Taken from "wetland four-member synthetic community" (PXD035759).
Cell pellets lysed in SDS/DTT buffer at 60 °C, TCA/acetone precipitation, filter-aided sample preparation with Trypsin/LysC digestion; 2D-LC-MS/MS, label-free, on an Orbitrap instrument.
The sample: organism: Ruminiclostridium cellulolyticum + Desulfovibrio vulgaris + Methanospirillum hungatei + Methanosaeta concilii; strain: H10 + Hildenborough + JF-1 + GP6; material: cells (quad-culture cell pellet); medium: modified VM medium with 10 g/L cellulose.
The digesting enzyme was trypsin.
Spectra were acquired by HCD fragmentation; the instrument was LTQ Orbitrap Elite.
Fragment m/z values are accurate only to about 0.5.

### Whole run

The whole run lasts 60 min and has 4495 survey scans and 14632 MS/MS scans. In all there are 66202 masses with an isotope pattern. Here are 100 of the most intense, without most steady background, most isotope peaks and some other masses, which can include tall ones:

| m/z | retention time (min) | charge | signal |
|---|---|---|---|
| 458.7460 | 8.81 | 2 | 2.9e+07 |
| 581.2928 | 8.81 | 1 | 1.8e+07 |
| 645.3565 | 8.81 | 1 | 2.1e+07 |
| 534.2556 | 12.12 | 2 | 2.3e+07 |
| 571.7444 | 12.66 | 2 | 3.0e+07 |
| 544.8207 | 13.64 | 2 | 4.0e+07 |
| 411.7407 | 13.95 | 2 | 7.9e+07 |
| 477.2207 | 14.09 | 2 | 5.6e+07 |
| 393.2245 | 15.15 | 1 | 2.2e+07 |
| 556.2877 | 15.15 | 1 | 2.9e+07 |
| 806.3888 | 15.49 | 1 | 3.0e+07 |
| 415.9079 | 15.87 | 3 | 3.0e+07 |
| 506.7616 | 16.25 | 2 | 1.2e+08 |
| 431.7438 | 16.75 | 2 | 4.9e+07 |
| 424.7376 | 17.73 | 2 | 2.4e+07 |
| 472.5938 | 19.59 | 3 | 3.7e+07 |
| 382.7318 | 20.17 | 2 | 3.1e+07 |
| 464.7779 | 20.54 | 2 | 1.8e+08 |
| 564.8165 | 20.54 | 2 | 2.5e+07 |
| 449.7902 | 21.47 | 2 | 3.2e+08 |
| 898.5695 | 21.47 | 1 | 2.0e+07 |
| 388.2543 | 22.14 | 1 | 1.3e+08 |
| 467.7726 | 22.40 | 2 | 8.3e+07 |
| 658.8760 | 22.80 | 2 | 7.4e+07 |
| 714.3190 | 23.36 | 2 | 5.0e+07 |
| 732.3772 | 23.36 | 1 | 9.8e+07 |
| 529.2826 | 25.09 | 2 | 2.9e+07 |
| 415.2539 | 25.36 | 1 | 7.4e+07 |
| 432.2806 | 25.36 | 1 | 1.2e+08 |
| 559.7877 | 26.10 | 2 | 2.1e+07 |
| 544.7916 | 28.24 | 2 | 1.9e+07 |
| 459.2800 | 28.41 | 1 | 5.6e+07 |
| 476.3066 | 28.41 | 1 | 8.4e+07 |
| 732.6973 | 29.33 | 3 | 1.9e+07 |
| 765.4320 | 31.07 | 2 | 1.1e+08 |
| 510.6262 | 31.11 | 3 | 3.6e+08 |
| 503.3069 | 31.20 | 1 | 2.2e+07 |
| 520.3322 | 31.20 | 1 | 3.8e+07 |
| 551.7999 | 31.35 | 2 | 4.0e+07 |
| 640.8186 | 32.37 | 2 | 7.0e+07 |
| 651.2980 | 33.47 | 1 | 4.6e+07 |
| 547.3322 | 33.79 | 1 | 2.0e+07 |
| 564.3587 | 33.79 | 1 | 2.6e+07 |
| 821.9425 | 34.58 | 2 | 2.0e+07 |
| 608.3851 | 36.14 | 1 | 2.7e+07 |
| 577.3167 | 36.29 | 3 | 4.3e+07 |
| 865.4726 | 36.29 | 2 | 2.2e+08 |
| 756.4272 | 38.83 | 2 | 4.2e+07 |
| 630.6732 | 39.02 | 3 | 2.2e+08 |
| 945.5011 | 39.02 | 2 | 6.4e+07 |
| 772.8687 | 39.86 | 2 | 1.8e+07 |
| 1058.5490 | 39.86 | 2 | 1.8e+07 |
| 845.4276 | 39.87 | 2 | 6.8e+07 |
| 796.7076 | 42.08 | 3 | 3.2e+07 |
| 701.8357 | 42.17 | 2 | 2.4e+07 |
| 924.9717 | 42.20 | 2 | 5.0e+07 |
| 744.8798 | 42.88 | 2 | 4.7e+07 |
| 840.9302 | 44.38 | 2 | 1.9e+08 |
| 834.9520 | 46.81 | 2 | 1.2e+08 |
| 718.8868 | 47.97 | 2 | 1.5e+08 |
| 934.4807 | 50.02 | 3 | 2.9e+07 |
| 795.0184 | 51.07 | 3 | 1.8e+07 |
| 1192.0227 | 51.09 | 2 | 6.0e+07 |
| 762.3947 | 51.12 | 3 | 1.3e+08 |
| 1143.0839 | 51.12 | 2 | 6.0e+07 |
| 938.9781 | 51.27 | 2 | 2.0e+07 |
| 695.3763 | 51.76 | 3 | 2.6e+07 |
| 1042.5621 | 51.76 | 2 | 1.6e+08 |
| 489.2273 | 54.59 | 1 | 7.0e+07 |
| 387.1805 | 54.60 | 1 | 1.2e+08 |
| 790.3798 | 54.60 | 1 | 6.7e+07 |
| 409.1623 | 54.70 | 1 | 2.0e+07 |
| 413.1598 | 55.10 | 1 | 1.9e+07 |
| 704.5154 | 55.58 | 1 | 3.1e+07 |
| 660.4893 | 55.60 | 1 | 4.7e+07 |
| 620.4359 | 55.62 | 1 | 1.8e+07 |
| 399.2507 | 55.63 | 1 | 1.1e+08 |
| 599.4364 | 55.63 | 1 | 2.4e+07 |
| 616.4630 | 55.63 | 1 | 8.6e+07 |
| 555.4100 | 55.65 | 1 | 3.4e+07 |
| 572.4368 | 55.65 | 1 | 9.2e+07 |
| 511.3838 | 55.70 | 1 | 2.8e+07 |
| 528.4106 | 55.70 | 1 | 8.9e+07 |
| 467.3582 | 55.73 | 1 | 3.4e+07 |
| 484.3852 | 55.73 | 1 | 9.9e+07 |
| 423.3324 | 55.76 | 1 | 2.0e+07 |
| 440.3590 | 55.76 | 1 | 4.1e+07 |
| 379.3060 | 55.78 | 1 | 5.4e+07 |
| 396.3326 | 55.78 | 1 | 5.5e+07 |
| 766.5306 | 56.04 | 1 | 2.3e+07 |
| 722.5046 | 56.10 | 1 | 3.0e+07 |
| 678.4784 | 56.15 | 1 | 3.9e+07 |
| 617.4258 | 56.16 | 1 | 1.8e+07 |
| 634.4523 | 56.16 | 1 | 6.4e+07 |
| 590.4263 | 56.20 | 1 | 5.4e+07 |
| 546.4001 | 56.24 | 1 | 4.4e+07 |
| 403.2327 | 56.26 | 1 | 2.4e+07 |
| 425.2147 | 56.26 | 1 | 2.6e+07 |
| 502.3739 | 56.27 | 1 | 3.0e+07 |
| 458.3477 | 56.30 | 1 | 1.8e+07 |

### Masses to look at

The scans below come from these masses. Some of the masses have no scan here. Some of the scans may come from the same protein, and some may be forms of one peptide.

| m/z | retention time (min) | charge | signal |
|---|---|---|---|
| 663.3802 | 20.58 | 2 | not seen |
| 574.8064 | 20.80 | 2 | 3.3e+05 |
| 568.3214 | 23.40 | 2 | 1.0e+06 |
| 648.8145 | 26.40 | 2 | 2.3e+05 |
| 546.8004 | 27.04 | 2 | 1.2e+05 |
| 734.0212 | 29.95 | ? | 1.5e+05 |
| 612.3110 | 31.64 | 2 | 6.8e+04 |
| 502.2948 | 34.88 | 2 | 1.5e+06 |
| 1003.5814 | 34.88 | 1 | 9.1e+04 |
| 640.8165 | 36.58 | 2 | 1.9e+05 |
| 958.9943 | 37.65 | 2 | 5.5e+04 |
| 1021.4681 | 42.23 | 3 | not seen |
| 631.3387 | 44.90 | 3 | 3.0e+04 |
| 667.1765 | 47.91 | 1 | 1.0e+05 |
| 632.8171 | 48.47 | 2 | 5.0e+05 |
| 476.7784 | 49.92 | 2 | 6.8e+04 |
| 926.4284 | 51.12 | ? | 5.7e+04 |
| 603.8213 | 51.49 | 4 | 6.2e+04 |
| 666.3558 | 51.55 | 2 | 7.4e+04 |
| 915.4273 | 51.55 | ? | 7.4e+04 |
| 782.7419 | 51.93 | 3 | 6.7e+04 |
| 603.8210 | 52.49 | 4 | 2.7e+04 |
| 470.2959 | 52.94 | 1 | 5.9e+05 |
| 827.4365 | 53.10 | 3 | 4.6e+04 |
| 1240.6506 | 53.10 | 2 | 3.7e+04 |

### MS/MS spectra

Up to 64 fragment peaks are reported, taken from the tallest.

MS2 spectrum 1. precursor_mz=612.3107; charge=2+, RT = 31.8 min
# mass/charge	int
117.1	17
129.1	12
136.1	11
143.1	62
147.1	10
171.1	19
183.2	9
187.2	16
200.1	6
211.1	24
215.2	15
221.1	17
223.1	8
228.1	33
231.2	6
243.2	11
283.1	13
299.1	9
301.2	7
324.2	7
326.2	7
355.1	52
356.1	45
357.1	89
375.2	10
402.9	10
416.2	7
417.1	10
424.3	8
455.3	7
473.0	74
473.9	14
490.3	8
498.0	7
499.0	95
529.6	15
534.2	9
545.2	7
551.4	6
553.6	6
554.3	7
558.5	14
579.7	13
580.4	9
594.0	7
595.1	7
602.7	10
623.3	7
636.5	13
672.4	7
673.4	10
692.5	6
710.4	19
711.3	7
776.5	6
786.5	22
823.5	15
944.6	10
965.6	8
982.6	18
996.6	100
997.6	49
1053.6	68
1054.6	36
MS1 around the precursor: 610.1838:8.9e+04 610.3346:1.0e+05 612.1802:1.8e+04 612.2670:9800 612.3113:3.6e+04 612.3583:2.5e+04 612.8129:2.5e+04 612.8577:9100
Sequence: AVDDISFTVEK
Chance of being right: 0.70
Lower-ranked matches: anything else (0.30)
Labelled peaks: [(147.1, "y1"), (375.2, "y3"), (623.3, "y5"), (710.4, "y6"), (823.5, "y7"), (1053.6, "y9"), (171.1, "b2"), (129.1, "y1-H2O"), (692.5, "y6-H2O"), (143.1, "a2"), (711.3, "y6 iso1"), (1054.6, "y9 iso1")]

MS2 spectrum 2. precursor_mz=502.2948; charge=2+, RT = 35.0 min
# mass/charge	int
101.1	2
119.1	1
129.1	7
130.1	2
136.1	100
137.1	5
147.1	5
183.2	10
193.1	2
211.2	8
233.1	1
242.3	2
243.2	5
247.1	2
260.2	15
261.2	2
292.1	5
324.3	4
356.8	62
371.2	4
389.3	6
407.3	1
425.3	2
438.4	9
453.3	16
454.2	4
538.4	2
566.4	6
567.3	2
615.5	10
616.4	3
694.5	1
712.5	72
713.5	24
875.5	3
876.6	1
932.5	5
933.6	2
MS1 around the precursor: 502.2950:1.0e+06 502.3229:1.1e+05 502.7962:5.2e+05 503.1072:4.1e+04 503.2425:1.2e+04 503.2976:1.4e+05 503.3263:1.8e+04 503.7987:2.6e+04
Sequence: AGYPIIELK
Chance of being right: 0.99
Labelled peaks: [(147.1, "y1"), (260.2, "y2"), (615.5, "y5"), (712.5, "y6"), (356.8, "y6^2"), (875.5, "y7"), (438.4, "y7^2"), (932.5, "y8"), (292.1, "b3"), (242.3, "y2-H2O"), (243.2, "y2-NH3"), (694.5, "y6-H2O"), (101.1, "a2"), (136.1, "imm Y"), (616.4, "y5 iso1"), (713.5, "y6 iso1"), (876.6, "y7 iso1"), (933.6, "y8 iso1")]

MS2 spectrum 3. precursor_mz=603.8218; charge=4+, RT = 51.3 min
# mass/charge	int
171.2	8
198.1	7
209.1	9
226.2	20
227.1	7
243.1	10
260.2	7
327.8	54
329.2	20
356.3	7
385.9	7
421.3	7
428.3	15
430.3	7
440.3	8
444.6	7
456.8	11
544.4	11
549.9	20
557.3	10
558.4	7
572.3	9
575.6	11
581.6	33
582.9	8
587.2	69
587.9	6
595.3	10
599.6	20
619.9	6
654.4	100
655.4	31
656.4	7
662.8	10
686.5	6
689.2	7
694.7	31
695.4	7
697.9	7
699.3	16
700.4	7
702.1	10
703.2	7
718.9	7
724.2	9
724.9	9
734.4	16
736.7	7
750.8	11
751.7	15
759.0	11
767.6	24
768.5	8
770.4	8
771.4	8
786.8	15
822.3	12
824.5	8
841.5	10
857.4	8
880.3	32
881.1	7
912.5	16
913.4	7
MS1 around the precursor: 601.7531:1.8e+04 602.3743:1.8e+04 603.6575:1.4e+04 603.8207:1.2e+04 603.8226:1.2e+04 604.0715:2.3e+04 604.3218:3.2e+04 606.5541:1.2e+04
Sequence: NKLEDVAAALGHKGEPQPEVPGR
Chance of being right: 0.99
Labelled peaks: [(329.2, "y3"), (428.3, "y4"), (557.3, "y5"), (654.4, "y6"), (327.8, "y6^2"), (440.3, "y8^2"), (694.7, "y13^2"), (750.8, "y14^2"), (786.8, "y15^2"), (822.3, "y16^2"), (857.4, "y17^2"), (724.2, "y21^3"), (243.1, "b2"), (356.3, "b3"), (699.3, "b6"), (770.4, "b7"), (841.5, "b8"), (421.3, "b8^2"), (912.5, "b9"), (456.8, "b9^2"), (767.6, "b15^2"), (544.4, "b16^3"), (880.3, "b17^2"), (587.2, "b17^3"), (226.2, "b2-NH3"), (824.5, "b8-NH3"), (572.3, "a5 or y17^3"), (655.4, "y6 iso1"), (700.4, "b6 iso1"), (913.4, "b9 iso1")]

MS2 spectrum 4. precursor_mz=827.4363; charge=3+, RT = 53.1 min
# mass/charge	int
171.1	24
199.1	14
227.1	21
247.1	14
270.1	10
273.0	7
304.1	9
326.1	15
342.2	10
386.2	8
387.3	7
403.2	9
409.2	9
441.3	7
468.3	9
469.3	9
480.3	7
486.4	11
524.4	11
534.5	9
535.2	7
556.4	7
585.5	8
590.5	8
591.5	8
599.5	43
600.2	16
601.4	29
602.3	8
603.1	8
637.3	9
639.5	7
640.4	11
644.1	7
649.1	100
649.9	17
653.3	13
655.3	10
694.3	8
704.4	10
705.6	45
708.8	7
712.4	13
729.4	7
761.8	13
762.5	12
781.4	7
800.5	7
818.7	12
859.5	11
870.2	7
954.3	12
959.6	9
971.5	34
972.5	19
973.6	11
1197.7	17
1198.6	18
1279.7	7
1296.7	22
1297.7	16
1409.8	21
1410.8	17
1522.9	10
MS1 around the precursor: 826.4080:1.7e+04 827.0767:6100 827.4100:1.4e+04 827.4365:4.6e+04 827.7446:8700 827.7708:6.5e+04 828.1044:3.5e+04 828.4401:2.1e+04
Sequence: VGLAQALM(+15.99)GNPEVLILDEPTVGLD
Chance of being right: 0.99
Labelled peaks: [(247.1, "y2"), (304.1, "y3"), (403.2, "y4"), (601.4, "y6"), (270.1, "b3"), (171.1, "b4^2"), (469.3, "b5"), (653.3, "b7"), (800.5, "b8"), (971.5, "b10"), (1197.7, "b12"), (599.5, "b12^2"), (1296.7, "b13"), (649.1, "b13^2"), (1409.8, "b14"), (705.6, "b14^2"), (1522.9, "b15"), (761.8, "b15^2"), (818.7, "b16^2"), (386.2, "y4-NH3"), (712.4, "y7-H2O"), (590.5, "b12-H2O^2"), (1279.7, "b13-NH3"), (441.3, "a5"), (486.4, "b10^2 or y5-H2O"), (602.3, "y6 iso1"), (972.5, "b10 iso1"), (1297.7, "b13 iso1"), (1410.8, "b14 iso1")]

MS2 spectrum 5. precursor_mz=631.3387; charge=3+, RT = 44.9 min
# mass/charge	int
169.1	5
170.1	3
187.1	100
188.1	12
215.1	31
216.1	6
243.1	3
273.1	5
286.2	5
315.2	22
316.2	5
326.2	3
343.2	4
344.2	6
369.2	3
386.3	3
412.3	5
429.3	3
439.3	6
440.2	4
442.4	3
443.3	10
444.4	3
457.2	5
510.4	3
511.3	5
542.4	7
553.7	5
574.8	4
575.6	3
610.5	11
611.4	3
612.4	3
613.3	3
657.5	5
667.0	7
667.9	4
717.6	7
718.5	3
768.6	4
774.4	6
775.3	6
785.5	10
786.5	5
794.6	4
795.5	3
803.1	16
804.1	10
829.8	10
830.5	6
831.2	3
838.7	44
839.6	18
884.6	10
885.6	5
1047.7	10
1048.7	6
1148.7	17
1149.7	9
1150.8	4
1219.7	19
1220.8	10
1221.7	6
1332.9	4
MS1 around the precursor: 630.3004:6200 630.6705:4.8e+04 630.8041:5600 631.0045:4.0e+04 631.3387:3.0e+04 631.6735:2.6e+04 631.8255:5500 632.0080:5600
Sequence: no reliable match

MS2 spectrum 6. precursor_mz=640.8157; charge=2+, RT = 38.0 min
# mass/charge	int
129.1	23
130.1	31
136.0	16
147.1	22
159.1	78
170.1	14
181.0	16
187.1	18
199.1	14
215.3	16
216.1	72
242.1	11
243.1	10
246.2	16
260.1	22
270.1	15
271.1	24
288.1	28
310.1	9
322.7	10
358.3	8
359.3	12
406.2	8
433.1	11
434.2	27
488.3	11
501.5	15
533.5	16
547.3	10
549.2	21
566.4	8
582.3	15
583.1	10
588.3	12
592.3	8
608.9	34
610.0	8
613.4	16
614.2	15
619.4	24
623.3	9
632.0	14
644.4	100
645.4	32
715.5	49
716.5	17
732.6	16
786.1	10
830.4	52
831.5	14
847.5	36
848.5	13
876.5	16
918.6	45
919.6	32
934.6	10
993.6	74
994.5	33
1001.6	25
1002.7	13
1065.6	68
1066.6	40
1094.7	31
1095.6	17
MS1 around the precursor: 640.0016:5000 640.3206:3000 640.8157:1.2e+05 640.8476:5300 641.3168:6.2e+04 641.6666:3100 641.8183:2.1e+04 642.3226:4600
Sequence: SQM(+15.99)ADIMELVK
Chance of being right: 0.99
Labelled peaks: [(147.1, "y1"), (246.2, "y2"), (359.3, "y3"), (488.3, "y4"), (619.4, "y5"), (732.6, "y6"), (847.5, "y7"), (918.6, "y8"), (1065.6, "y9"), (533.5, "y9^2"), (216.1, "b2"), (434.2, "b4"), (549.2, "b5"), (129.1, "y1-H2O"), (715.5, "y6-NH3"), (830.4, "y7-NH3"), (199.1, "b2-NH3"), (644.4, "b6-H2O"), (406.2, "a4"), (632.0, "precursor-H2O^2"), (645.4, "b6-H2O iso1"), (716.5, "y6-NH3 iso1"), (831.5, "y7-NH3 iso1"), (848.5, "y7 iso1"), (919.6, "y8 iso1"), (1066.6, "y9 iso1")]

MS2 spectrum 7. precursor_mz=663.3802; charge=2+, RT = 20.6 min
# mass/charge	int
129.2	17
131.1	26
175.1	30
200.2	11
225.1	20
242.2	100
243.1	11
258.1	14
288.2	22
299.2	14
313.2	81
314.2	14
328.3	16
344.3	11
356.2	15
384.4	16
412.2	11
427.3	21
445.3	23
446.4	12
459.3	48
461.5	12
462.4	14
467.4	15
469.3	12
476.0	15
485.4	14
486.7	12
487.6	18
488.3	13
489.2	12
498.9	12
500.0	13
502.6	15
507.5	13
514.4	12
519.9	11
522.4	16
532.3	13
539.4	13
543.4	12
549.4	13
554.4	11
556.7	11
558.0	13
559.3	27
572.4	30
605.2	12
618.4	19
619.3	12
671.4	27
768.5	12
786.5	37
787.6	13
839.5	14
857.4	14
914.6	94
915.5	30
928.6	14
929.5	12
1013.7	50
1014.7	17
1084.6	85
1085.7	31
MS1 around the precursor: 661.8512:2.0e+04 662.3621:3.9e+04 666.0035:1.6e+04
Sequence: IQAVGAGAVNQAVK
Chance of being right: 0.99
Labelled peaks: [(445.3, "y4"), (559.3, "y5"), (786.5, "y8"), (857.4, "y9"), (914.6, "y10"), (1013.7, "y11"), (507.5, "y11^2"), (1084.6, "y12"), (242.2, "b2"), (313.2, "b3"), (412.2, "b4"), (469.3, "b5"), (129.2, "y1-H2O"), (299.2, "y3-H2O"), (427.3, "y4-H2O"), (225.1, "b2-NH3"), (522.4, "b6-H2O"), (384.4, "a4"), (787.6, "y8 iso1"), (915.5, "y10 iso1"), (1014.7, "y11 iso1"), (1085.7, "y12 iso1")]

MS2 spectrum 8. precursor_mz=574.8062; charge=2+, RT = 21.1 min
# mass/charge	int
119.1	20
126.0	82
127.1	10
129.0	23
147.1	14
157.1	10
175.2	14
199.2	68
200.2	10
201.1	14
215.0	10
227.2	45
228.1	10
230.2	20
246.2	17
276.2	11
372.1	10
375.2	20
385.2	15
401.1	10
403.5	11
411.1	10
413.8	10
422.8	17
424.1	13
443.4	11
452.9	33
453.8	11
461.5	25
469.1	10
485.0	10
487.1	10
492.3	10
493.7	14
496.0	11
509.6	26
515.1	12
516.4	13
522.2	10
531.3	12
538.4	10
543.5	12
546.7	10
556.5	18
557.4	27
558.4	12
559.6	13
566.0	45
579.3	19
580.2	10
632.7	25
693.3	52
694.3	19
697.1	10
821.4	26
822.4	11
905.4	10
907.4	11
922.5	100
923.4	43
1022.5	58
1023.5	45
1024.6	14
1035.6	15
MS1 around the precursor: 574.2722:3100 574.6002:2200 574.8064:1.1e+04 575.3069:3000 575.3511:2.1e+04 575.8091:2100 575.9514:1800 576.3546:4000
Sequence: ILTQNGFEAR
Chance of being right: 0.99
Labelled peaks: [(175.2, "y1"), (246.2, "y2"), (375.2, "y3"), (522.2, "y4"), (579.3, "y5"), (693.3, "y6"), (821.4, "y7"), (922.5, "y8"), (1035.6, "y9"), (227.2, "b2"), (157.1, "y1-H2O"), (905.4, "y8-NH3"), (452.9, "y8-H2O^2"), (199.2, "a2"), (566.0, "precursor-H2O^2"), (580.2, "y5 iso1"), (694.3, "y6 iso1"), (822.4, "y7 iso1"), (923.4, "y8 iso1")]

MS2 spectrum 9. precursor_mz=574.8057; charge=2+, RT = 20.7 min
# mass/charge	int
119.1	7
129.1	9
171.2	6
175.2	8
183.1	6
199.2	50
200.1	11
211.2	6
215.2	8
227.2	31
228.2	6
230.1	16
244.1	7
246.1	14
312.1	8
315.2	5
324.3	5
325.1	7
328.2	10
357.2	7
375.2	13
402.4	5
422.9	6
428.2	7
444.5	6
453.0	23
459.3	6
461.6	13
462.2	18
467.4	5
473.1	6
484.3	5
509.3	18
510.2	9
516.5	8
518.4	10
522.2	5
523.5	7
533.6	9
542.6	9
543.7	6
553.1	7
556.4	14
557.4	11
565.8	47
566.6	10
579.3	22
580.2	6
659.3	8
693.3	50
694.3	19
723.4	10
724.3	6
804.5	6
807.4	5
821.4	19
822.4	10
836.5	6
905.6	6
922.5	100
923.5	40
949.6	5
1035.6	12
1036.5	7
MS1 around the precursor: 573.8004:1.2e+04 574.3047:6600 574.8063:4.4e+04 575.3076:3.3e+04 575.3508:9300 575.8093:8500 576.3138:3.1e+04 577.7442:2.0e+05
Same precursor as scan 8 and at about the same time. Recurring here: scan 8's y2, y3, y4, y5, y6, y7, y8 and y9.
Sequence: ILTQNGFEAR
Chance of being right: 0.99
Labelled peaks: [(175.2, "y1"), (246.1, "y2"), (375.2, "y3"), (522.2, "y4"), (579.3, "y5"), (693.3, "y6"), (821.4, "y7"), (922.5, "y8"), (462.2, "y8^2"), (1035.6, "y9"), (518.4, "y9^2"), (227.2, "b2"), (328.2, "b3"), (357.2, "y3-H2O"), (804.5, "y7-NH3"), (509.3, "y9-H2O^2"), (199.2, "a2"), (428.2, "a4"), (565.8, "precursor-H2O^2"), (580.2, "y5 iso1"), (694.3, "y6 iso1"), (822.4, "y7 iso1"), (923.5, "y8 iso1"), (1036.5, "y9 iso1")]

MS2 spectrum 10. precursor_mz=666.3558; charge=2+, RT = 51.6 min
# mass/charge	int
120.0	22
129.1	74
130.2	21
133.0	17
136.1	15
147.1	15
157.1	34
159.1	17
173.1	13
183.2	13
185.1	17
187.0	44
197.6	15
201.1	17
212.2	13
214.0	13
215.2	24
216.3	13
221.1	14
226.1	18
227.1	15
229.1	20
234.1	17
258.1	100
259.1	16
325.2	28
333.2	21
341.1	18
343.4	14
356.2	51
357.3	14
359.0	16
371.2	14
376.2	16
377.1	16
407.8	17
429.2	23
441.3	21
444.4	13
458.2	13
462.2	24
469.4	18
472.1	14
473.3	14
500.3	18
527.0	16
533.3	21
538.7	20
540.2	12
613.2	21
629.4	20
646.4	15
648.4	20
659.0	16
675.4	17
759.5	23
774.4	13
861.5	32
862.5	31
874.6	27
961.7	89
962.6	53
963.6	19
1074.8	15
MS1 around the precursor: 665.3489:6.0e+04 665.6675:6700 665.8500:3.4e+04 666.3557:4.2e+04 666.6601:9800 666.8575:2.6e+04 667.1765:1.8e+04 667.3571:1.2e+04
Sequence: ADAISDLLAEVSK
Chance of being right: 0.99
Labelled peaks: [(147.1, "y1"), (234.1, "y2"), (333.2, "y3"), (462.2, "y4"), (533.3, "y5"), (646.4, "y6"), (759.5, "y7"), (874.6, "y8"), (961.7, "y9"), (187.0, "b2"), (258.1, "b3"), (371.2, "b4"), (458.2, "b5"), (129.1, "y1-H2O"), (629.4, "y6-NH3"), (159.1, "a2"), (962.6, "y9 iso1")]

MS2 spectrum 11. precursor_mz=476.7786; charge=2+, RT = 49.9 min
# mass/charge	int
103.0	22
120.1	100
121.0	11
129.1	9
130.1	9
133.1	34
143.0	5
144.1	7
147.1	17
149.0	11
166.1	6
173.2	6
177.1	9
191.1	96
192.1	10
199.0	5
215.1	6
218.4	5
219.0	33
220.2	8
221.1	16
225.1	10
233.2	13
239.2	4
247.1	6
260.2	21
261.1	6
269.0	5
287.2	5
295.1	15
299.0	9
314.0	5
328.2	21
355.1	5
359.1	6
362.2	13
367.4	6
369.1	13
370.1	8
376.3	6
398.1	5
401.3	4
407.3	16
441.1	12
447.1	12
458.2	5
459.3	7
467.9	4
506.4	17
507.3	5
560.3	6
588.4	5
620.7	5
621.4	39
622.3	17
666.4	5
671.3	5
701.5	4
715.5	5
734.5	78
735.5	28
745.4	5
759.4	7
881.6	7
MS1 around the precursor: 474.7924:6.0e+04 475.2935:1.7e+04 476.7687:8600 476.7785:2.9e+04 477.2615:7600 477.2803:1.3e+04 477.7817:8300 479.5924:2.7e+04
Sequence: AFLDVFIK
Chance of being right: 0.99
Labelled peaks: [(147.1, "y1"), (260.2, "y2"), (407.3, "y3"), (506.4, "y4"), (621.4, "y5"), (734.5, "y6"), (881.6, "y7"), (219.0, "b2"), (447.1, "b4"), (129.1, "y1-H2O"), (191.1, "a2"), (467.9, "precursor-H2O^2"), (120.1, "imm F"), (507.3, "y4 iso1"), (622.3, "y5 iso1"), (735.5, "y6 iso1")]

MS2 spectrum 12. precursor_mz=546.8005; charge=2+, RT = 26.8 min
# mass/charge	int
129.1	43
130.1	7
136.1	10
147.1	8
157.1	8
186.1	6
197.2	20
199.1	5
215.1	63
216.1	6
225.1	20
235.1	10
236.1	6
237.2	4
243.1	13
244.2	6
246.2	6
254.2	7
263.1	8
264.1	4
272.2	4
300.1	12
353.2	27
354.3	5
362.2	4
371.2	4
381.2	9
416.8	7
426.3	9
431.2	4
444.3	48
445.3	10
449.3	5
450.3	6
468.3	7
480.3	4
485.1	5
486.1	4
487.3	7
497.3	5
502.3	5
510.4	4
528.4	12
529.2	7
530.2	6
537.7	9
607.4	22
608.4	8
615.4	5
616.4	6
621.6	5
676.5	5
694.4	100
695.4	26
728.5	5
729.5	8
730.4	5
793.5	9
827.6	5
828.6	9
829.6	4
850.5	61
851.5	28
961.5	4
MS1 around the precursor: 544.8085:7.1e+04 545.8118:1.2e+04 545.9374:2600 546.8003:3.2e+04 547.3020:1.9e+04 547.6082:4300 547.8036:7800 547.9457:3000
Sequence: ELGVSYPTVK
Chance of being right: 0.99
Labelled peaks: [(147.1, "y1"), (246.2, "y2"), (444.3, "y4"), (607.4, "y5"), (694.4, "y6"), (793.5, "y7"), (850.5, "y8"), (243.1, "b2"), (300.1, "b3"), (129.1, "y1-H2O"), (426.3, "y4-H2O"), (676.5, "y6-H2O"), (225.1, "b2-H2O"), (381.2, "b4-H2O"), (468.3, "b5-H2O"), (728.5, "b7-H2O"), (215.1, "a2"), (272.2, "a3"), (371.2, "a4"), (537.7, "precursor-H2O^2"), (136.1, "imm Y"), (445.3, "y4 iso1"), (608.4, "y5 iso1"), (695.4, "y6 iso1"), (851.5, "y8 iso1")]

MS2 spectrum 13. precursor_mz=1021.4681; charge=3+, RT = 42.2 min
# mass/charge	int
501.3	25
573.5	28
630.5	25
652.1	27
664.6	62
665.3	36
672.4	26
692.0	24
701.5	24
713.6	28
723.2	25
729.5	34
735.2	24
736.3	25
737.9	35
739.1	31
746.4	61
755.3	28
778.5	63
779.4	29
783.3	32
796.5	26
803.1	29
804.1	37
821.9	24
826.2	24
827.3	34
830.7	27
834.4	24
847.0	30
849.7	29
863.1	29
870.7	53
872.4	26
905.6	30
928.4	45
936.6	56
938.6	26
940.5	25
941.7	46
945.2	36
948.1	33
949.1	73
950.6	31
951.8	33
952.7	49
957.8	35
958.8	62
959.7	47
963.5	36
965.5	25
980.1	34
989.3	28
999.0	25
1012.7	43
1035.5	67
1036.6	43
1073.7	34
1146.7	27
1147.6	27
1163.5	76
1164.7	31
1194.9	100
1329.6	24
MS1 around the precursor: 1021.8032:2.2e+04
Sequence: TLNSLNNINTNEYMYLQEQNGNSSSGR selected as M+1
Chance of being right: 0.35
Lower-ranked matches: TLNSLNNINTN(+0.98)EYMYLQEQNGNSSSGR (0.05); TLNSLNNIN(+0.98)TNEYMYLQEQNGNSSSGR (0.05); anything else (0.55)
Labelled peaks under the best match: [(664.6, "y7"), (778.5, "y8"), (1035.5, "y10"), (1163.5, "y11"), (989.3, "y17^2"), (870.7, "b8"), (746.4, "b13^2"), (1146.7, "y11-NH3"), (803.1, "b14-H2O^2"), (779.4, "y8 iso1"), (1036.6, "y10 iso1"), (1164.7, "y11 iso1")]

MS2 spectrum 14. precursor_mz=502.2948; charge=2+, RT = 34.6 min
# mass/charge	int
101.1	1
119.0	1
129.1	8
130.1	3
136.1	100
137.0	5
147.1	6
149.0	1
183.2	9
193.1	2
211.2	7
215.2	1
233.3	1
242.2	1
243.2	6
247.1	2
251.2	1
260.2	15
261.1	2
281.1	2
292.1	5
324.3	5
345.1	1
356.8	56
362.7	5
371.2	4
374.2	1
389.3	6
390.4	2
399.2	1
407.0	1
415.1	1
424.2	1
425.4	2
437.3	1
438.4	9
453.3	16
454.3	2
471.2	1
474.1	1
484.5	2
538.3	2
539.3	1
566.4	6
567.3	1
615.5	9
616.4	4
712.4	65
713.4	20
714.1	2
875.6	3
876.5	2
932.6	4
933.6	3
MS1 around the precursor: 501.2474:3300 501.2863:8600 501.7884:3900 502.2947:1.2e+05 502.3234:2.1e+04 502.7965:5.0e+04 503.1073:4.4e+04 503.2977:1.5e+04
The same precursor as scan 2 and at about the same time. Shared peaks include scan 2's y1, y2, y5, y6, y6^2, y7, y7^2 and y8.
Sequence: AGYPIIELK
Chance of being right: 0.99
Labelled peaks: [(147.1, "y1"), (260.2, "y2"), (615.5, "y5"), (712.4, "y6"), (356.8, "y6^2"), (875.6, "y7"), (438.4, "y7^2"), (932.6, "y8"), (292.1, "b3"), (243.2, "y2-NH3"), (136.1, "imm Y"), (616.4, "y5 iso1"), (713.4, "y6 iso1"), (876.5, "y7 iso1")]

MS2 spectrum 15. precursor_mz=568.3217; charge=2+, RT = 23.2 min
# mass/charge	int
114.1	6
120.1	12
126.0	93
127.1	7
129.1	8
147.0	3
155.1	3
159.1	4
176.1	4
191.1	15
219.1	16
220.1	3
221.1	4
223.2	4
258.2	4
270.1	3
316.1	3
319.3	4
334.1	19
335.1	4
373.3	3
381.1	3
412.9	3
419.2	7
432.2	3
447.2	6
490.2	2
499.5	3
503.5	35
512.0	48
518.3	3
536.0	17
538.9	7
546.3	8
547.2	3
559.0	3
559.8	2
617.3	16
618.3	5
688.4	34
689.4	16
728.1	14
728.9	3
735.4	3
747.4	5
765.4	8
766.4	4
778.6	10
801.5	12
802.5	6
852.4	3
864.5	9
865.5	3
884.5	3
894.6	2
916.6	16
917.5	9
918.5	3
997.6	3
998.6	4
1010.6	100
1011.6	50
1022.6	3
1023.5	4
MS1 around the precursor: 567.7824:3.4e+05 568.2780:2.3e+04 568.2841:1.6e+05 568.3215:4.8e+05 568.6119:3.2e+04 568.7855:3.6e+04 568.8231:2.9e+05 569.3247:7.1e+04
Sequence: not identified

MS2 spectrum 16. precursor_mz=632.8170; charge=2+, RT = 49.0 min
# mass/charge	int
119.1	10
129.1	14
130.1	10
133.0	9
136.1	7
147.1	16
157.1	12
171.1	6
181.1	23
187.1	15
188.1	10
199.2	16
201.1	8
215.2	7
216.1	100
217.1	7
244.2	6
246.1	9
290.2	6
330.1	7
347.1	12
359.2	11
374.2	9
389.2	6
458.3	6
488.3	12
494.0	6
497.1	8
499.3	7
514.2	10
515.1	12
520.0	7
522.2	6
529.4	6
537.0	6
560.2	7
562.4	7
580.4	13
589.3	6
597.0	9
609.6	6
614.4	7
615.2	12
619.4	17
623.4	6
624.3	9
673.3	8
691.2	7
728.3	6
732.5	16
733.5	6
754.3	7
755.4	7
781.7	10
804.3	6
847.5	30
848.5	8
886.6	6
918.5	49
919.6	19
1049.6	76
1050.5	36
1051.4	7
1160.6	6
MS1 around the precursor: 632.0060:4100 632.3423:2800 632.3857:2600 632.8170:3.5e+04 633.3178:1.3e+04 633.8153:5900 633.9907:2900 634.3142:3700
Relative to scan 6, this peptide measures about 16.00 Da lighter. Recurring here: that scan's y1, y2, y3, y4, y5, y6, y7 and y8. Shifted by that mass: scan 6's y9 to 1049.6.
Sequence: SQMADIMELVK
Chance of being right: 0.99
Labelled peaks: [(147.1, "y1"), (246.1, "y2"), (359.2, "y3"), (488.3, "y4"), (619.4, "y5"), (732.5, "y6"), (847.5, "y7"), (918.5, "y8"), (1049.6, "y9"), (589.3, "y10^2"), (216.1, "b2"), (347.1, "b3"), (129.1, "y1-H2O"), (1160.6, "y10-NH3"), (580.4, "y10-H2O^2"), (199.2, "b2-NH3"), (330.1, "b3-NH3"), (515.1, "b5-H2O"), (733.5, "y6 iso1"), (848.5, "y7 iso1"), (919.6, "y8 iso1"), (1050.5, "y9 iso1")]

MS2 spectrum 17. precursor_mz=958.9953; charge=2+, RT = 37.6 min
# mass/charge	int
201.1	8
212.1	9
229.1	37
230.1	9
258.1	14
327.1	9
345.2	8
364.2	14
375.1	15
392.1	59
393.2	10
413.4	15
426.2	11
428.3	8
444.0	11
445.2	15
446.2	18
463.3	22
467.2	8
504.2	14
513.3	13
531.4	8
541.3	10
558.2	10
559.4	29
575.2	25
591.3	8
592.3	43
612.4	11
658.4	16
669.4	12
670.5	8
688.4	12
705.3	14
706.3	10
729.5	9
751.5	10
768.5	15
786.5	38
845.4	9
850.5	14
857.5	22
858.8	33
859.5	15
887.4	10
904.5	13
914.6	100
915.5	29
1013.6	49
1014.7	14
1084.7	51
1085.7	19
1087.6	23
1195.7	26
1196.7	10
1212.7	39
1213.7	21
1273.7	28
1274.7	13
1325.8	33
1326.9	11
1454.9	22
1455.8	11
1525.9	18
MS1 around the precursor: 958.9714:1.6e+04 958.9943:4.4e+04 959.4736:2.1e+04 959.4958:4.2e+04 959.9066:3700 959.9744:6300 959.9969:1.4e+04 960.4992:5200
Compared with scan 7, the neutral mass is about 591.23 Da heavier. Shared peaks include that scan's y5, y8, y9, y10, y11 and y12. Moved by the same mass: scan 7's b3 to 904.5 (b8 here).
Sequence: NNYAEIQAVGAGAVNQAVK
Chance of being right: 0.99
Labelled peaks: [(559.4, "y5"), (658.4, "y6"), (729.5, "y7"), (786.5, "y8"), (857.5, "y9"), (914.6, "y10"), (1013.6, "y11"), (1084.7, "y12"), (1212.7, "y13"), (1325.8, "y14"), (1454.9, "y15"), (1525.9, "y16"), (229.1, "b2"), (392.1, "b3"), (463.3, "b4"), (592.3, "b5"), (705.3, "b6"), (904.5, "b8"), (428.3, "y4-NH3"), (541.3, "y5-H2O"), (768.5, "y8-H2O"), (212.1, "b2-NH3"), (446.2, "b4-NH3"), (575.2, "b5-NH3"), (688.4, "b6-NH3"), (887.4, "b8-NH3"), (201.1, "a2"), (364.2, "a3"), (445.2, "b4-H2O or y4"), (393.2, "b3 iso1"), (915.5, "y10 iso1"), (1014.7, "y11 iso1"), (1085.7, "y12 iso1"), (1213.7, "y13 iso1"), (1326.9, "y14 iso1"), (1455.8, "y15 iso1")]

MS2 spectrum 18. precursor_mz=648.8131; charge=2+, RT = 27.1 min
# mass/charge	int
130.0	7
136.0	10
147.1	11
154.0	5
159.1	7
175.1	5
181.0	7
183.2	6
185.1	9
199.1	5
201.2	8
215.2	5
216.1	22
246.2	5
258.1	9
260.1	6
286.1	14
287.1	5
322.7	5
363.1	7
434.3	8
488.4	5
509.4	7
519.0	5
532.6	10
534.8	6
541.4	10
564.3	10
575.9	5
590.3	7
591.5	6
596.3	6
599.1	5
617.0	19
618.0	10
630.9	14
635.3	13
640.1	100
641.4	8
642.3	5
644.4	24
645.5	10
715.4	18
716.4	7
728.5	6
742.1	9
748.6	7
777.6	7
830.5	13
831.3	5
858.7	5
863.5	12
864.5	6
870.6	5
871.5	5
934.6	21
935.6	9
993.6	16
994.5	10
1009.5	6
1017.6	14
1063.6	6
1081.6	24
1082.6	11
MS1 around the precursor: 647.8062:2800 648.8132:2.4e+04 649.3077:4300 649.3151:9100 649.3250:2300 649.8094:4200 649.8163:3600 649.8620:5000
Relative to scan 6, the neutral mass is about 15.99 Da heavier. Recurring here: scan 6's b2, b4, y1, y2 and y4. Moved by the same mass: scan 6's y5 to 635.3, y6 to 748.6, y7 to 863.5, y8 to 934.6, y9 to 1081.6.
Sequence: SQM(+15.99)ADIM(+15.99)ELVK
Chance of being right: 0.99
Labelled peaks: [(147.1, "y1"), (246.2, "y2"), (488.4, "y4"), (635.3, "y5"), (748.6, "y6"), (863.5, "y7"), (934.6, "y8"), (1081.6, "y9"), (541.4, "y9^2"), (216.1, "b2"), (363.1, "b3"), (434.3, "b4"), (130.0, "y1-NH3"), (1063.6, "y9-H2O"), (199.1, "b2-NH3"), (644.4, "b6-H2O"), (640.1, "precursor-H2O^2"), (645.5, "b6-H2O iso1"), (864.5, "y7 iso1"), (935.6, "y8 iso1"), (1082.6, "y9 iso1")]

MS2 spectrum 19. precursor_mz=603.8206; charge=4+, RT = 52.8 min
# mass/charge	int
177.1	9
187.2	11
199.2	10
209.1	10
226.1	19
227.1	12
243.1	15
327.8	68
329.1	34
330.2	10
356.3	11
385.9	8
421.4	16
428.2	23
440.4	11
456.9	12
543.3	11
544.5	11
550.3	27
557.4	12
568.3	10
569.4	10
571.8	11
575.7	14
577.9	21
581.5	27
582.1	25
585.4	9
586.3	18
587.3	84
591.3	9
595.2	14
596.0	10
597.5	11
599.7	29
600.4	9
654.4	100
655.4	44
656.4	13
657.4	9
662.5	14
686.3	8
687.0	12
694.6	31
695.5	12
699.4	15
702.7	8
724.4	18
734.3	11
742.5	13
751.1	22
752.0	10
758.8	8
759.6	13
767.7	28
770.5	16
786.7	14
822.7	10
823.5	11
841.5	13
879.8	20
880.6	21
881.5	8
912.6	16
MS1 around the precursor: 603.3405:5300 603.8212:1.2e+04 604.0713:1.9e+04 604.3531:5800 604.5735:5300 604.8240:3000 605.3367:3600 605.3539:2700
The same precursor as scan 3. Shared peaks include that scan's y3, y4, y5, y6, y6^2, y13^2, y14^2 and y15^2.
Sequence: NKLEDVAAALGHKGEPQPEVPGR
Chance of being right: 0.99
Labelled peaks: [(329.1, "y3"), (428.2, "y4"), (557.4, "y5"), (654.4, "y6"), (327.8, "y6^2"), (597.5, "y11^2"), (694.6, "y13^2"), (751.1, "y14^2"), (786.7, "y15^2"), (356.3, "b3"), (600.4, "b5"), (699.4, "b6"), (770.5, "b7"), (385.9, "b7^2"), (841.5, "b8"), (421.4, "b8^2"), (912.6, "b9"), (456.9, "b9^2"), (767.7, "b15^2"), (587.3, "b17^3"), (655.4, "y6 iso1")]

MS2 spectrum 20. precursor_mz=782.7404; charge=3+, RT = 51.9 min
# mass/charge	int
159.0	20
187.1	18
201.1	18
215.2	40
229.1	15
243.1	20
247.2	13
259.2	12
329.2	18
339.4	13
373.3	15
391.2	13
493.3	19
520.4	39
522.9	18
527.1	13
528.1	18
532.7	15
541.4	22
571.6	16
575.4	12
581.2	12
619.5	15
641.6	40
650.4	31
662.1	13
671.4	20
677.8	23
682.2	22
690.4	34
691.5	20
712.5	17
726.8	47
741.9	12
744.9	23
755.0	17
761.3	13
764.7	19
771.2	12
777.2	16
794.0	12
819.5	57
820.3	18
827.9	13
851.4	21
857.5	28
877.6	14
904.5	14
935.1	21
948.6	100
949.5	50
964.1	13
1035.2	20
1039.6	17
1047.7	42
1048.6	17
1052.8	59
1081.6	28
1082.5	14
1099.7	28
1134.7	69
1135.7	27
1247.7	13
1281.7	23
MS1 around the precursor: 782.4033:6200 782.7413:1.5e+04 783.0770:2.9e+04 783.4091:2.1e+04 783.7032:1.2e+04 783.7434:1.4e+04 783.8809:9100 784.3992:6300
Sequence: EILDKLNSGEISVEEAVELMK
Chance of being right: 0.99
Labelled peaks: [(391.2, "y3"), (520.4, "y4"), (619.5, "y5"), (690.4, "y6"), (819.5, "y7"), (948.6, "y8"), (1047.7, "y9"), (1134.7, "y10"), (1247.7, "y11"), (1052.8, "y19^2"), (243.1, "b2"), (712.5, "b6"), (1099.7, "b10"), (650.4, "b12^2"), (764.7, "b14^2"), (1035.2, "b19^2"), (373.3, "y3-H2O"), (1081.6, "b10-H2O"), (541.4, "b10-H2O^2"), (641.6, "b12-H2O^2"), (215.2, "a2"), (691.5, "y6 iso1"), (820.3, "y7 iso1"), (949.5, "y8 iso1"), (1048.6, "y9 iso1"), (1082.5, "b10-H2O iso1"), (1135.7, "y10 iso1")]

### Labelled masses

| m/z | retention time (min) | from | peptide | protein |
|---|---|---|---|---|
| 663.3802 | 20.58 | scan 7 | IQAVGAGAVNQAVK | Stage V sporulation protein S (B8I7R2) |
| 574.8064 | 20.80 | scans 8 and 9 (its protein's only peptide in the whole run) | ILTQNGFEAR | FAD-dependent pyridine nucleotide-disulphide oxidoreductase (B8I001) (rests on one peptide) |
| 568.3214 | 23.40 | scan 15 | unassigned | - |
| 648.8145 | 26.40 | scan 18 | SQM(+15.99)ADIM(+15.99)ELVK | ABC transporter related (B8I5A2) |
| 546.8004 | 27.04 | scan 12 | ELGVSYPTVK | DUF2089 domain-containing protein (B8I560) |
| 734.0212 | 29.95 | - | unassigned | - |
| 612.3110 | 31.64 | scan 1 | AVDDISFTVEK (uncertain) | ABC transporter related (B8I5A2), if the peptide is right |
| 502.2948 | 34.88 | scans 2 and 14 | AGYPIIELK | ABC transporter related (B8I5A2) |
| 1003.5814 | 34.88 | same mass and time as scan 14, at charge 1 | AGYPIIELK | ABC transporter related (B8I5A2) |
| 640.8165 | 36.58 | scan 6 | SQM(+15.99)ADIMELVK | ABC transporter related (B8I5A2) |
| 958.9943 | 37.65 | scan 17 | NNYAEIQAVGAGAVNQAVK | Stage V sporulation protein S (B8I7R2) |
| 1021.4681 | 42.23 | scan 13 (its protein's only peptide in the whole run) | TLNSLNNINTNEYMYLQEQNGNSSSGR selected as M+1 (only a guess) | Uncharacterized protein (B8I2W6), if the peptide is right (rests on one peptide) |
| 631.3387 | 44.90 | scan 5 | unassigned | - |
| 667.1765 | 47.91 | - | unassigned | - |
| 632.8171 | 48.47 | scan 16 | SQMADIMELVK | ABC transporter related (B8I5A2) |
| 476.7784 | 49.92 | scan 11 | AFLDVFIK | DUF2089 domain-containing protein (B8I560) |
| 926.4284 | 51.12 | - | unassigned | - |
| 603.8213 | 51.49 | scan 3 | NKLEDVAAALGHKGEPQPEVPGR | DUF2089 domain-containing protein (B8I560) |
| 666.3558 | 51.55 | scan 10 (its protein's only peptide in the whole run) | ADAISDLLAEVSK | HTH OST-type domain-containing protein (Q72FX2) (rests on one peptide) |
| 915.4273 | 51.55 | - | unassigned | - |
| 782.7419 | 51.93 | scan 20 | EILDKLNSGEISVEEAVELMK | DUF2089 domain-containing protein (B8I560) |
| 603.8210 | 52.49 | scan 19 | NKLEDVAAALGHKGEPQPEVPGR | DUF2089 domain-containing protein (B8I560) |
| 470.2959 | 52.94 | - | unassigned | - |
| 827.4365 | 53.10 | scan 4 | VGLAQALM(+15.99)GNPEVLILDEPTVGLD | ABC transporter related (B8I5A2) |
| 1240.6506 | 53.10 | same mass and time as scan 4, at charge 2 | VGLAQALM(+15.99)GNPEVLILDEPTVGLD | ABC transporter related (B8I5A2) |

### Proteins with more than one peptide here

- Scans 2, 4, 6, 14, 16 and 18: 3 peptides of ABC transporter related (Ccel_0295, B8I5A2). These scans cover residues 111-121, 141-164 and 286-294 of its 315 residues. Scan 1 may belong here too.
- Scans 3, 11, 12, 19 and 20: 4 peptides of DUF2089 domain-containing protein (Ccel_0253, B8I560). These scans cover residues 48-55, 66-98 and 101-121 of its 122 residues.
- Scans 7 and 17: 2 peptides of Stage V sporulation protein S (Ccel_0689, B8I7R2). These scans cover residues 26-44 of its 86 residues.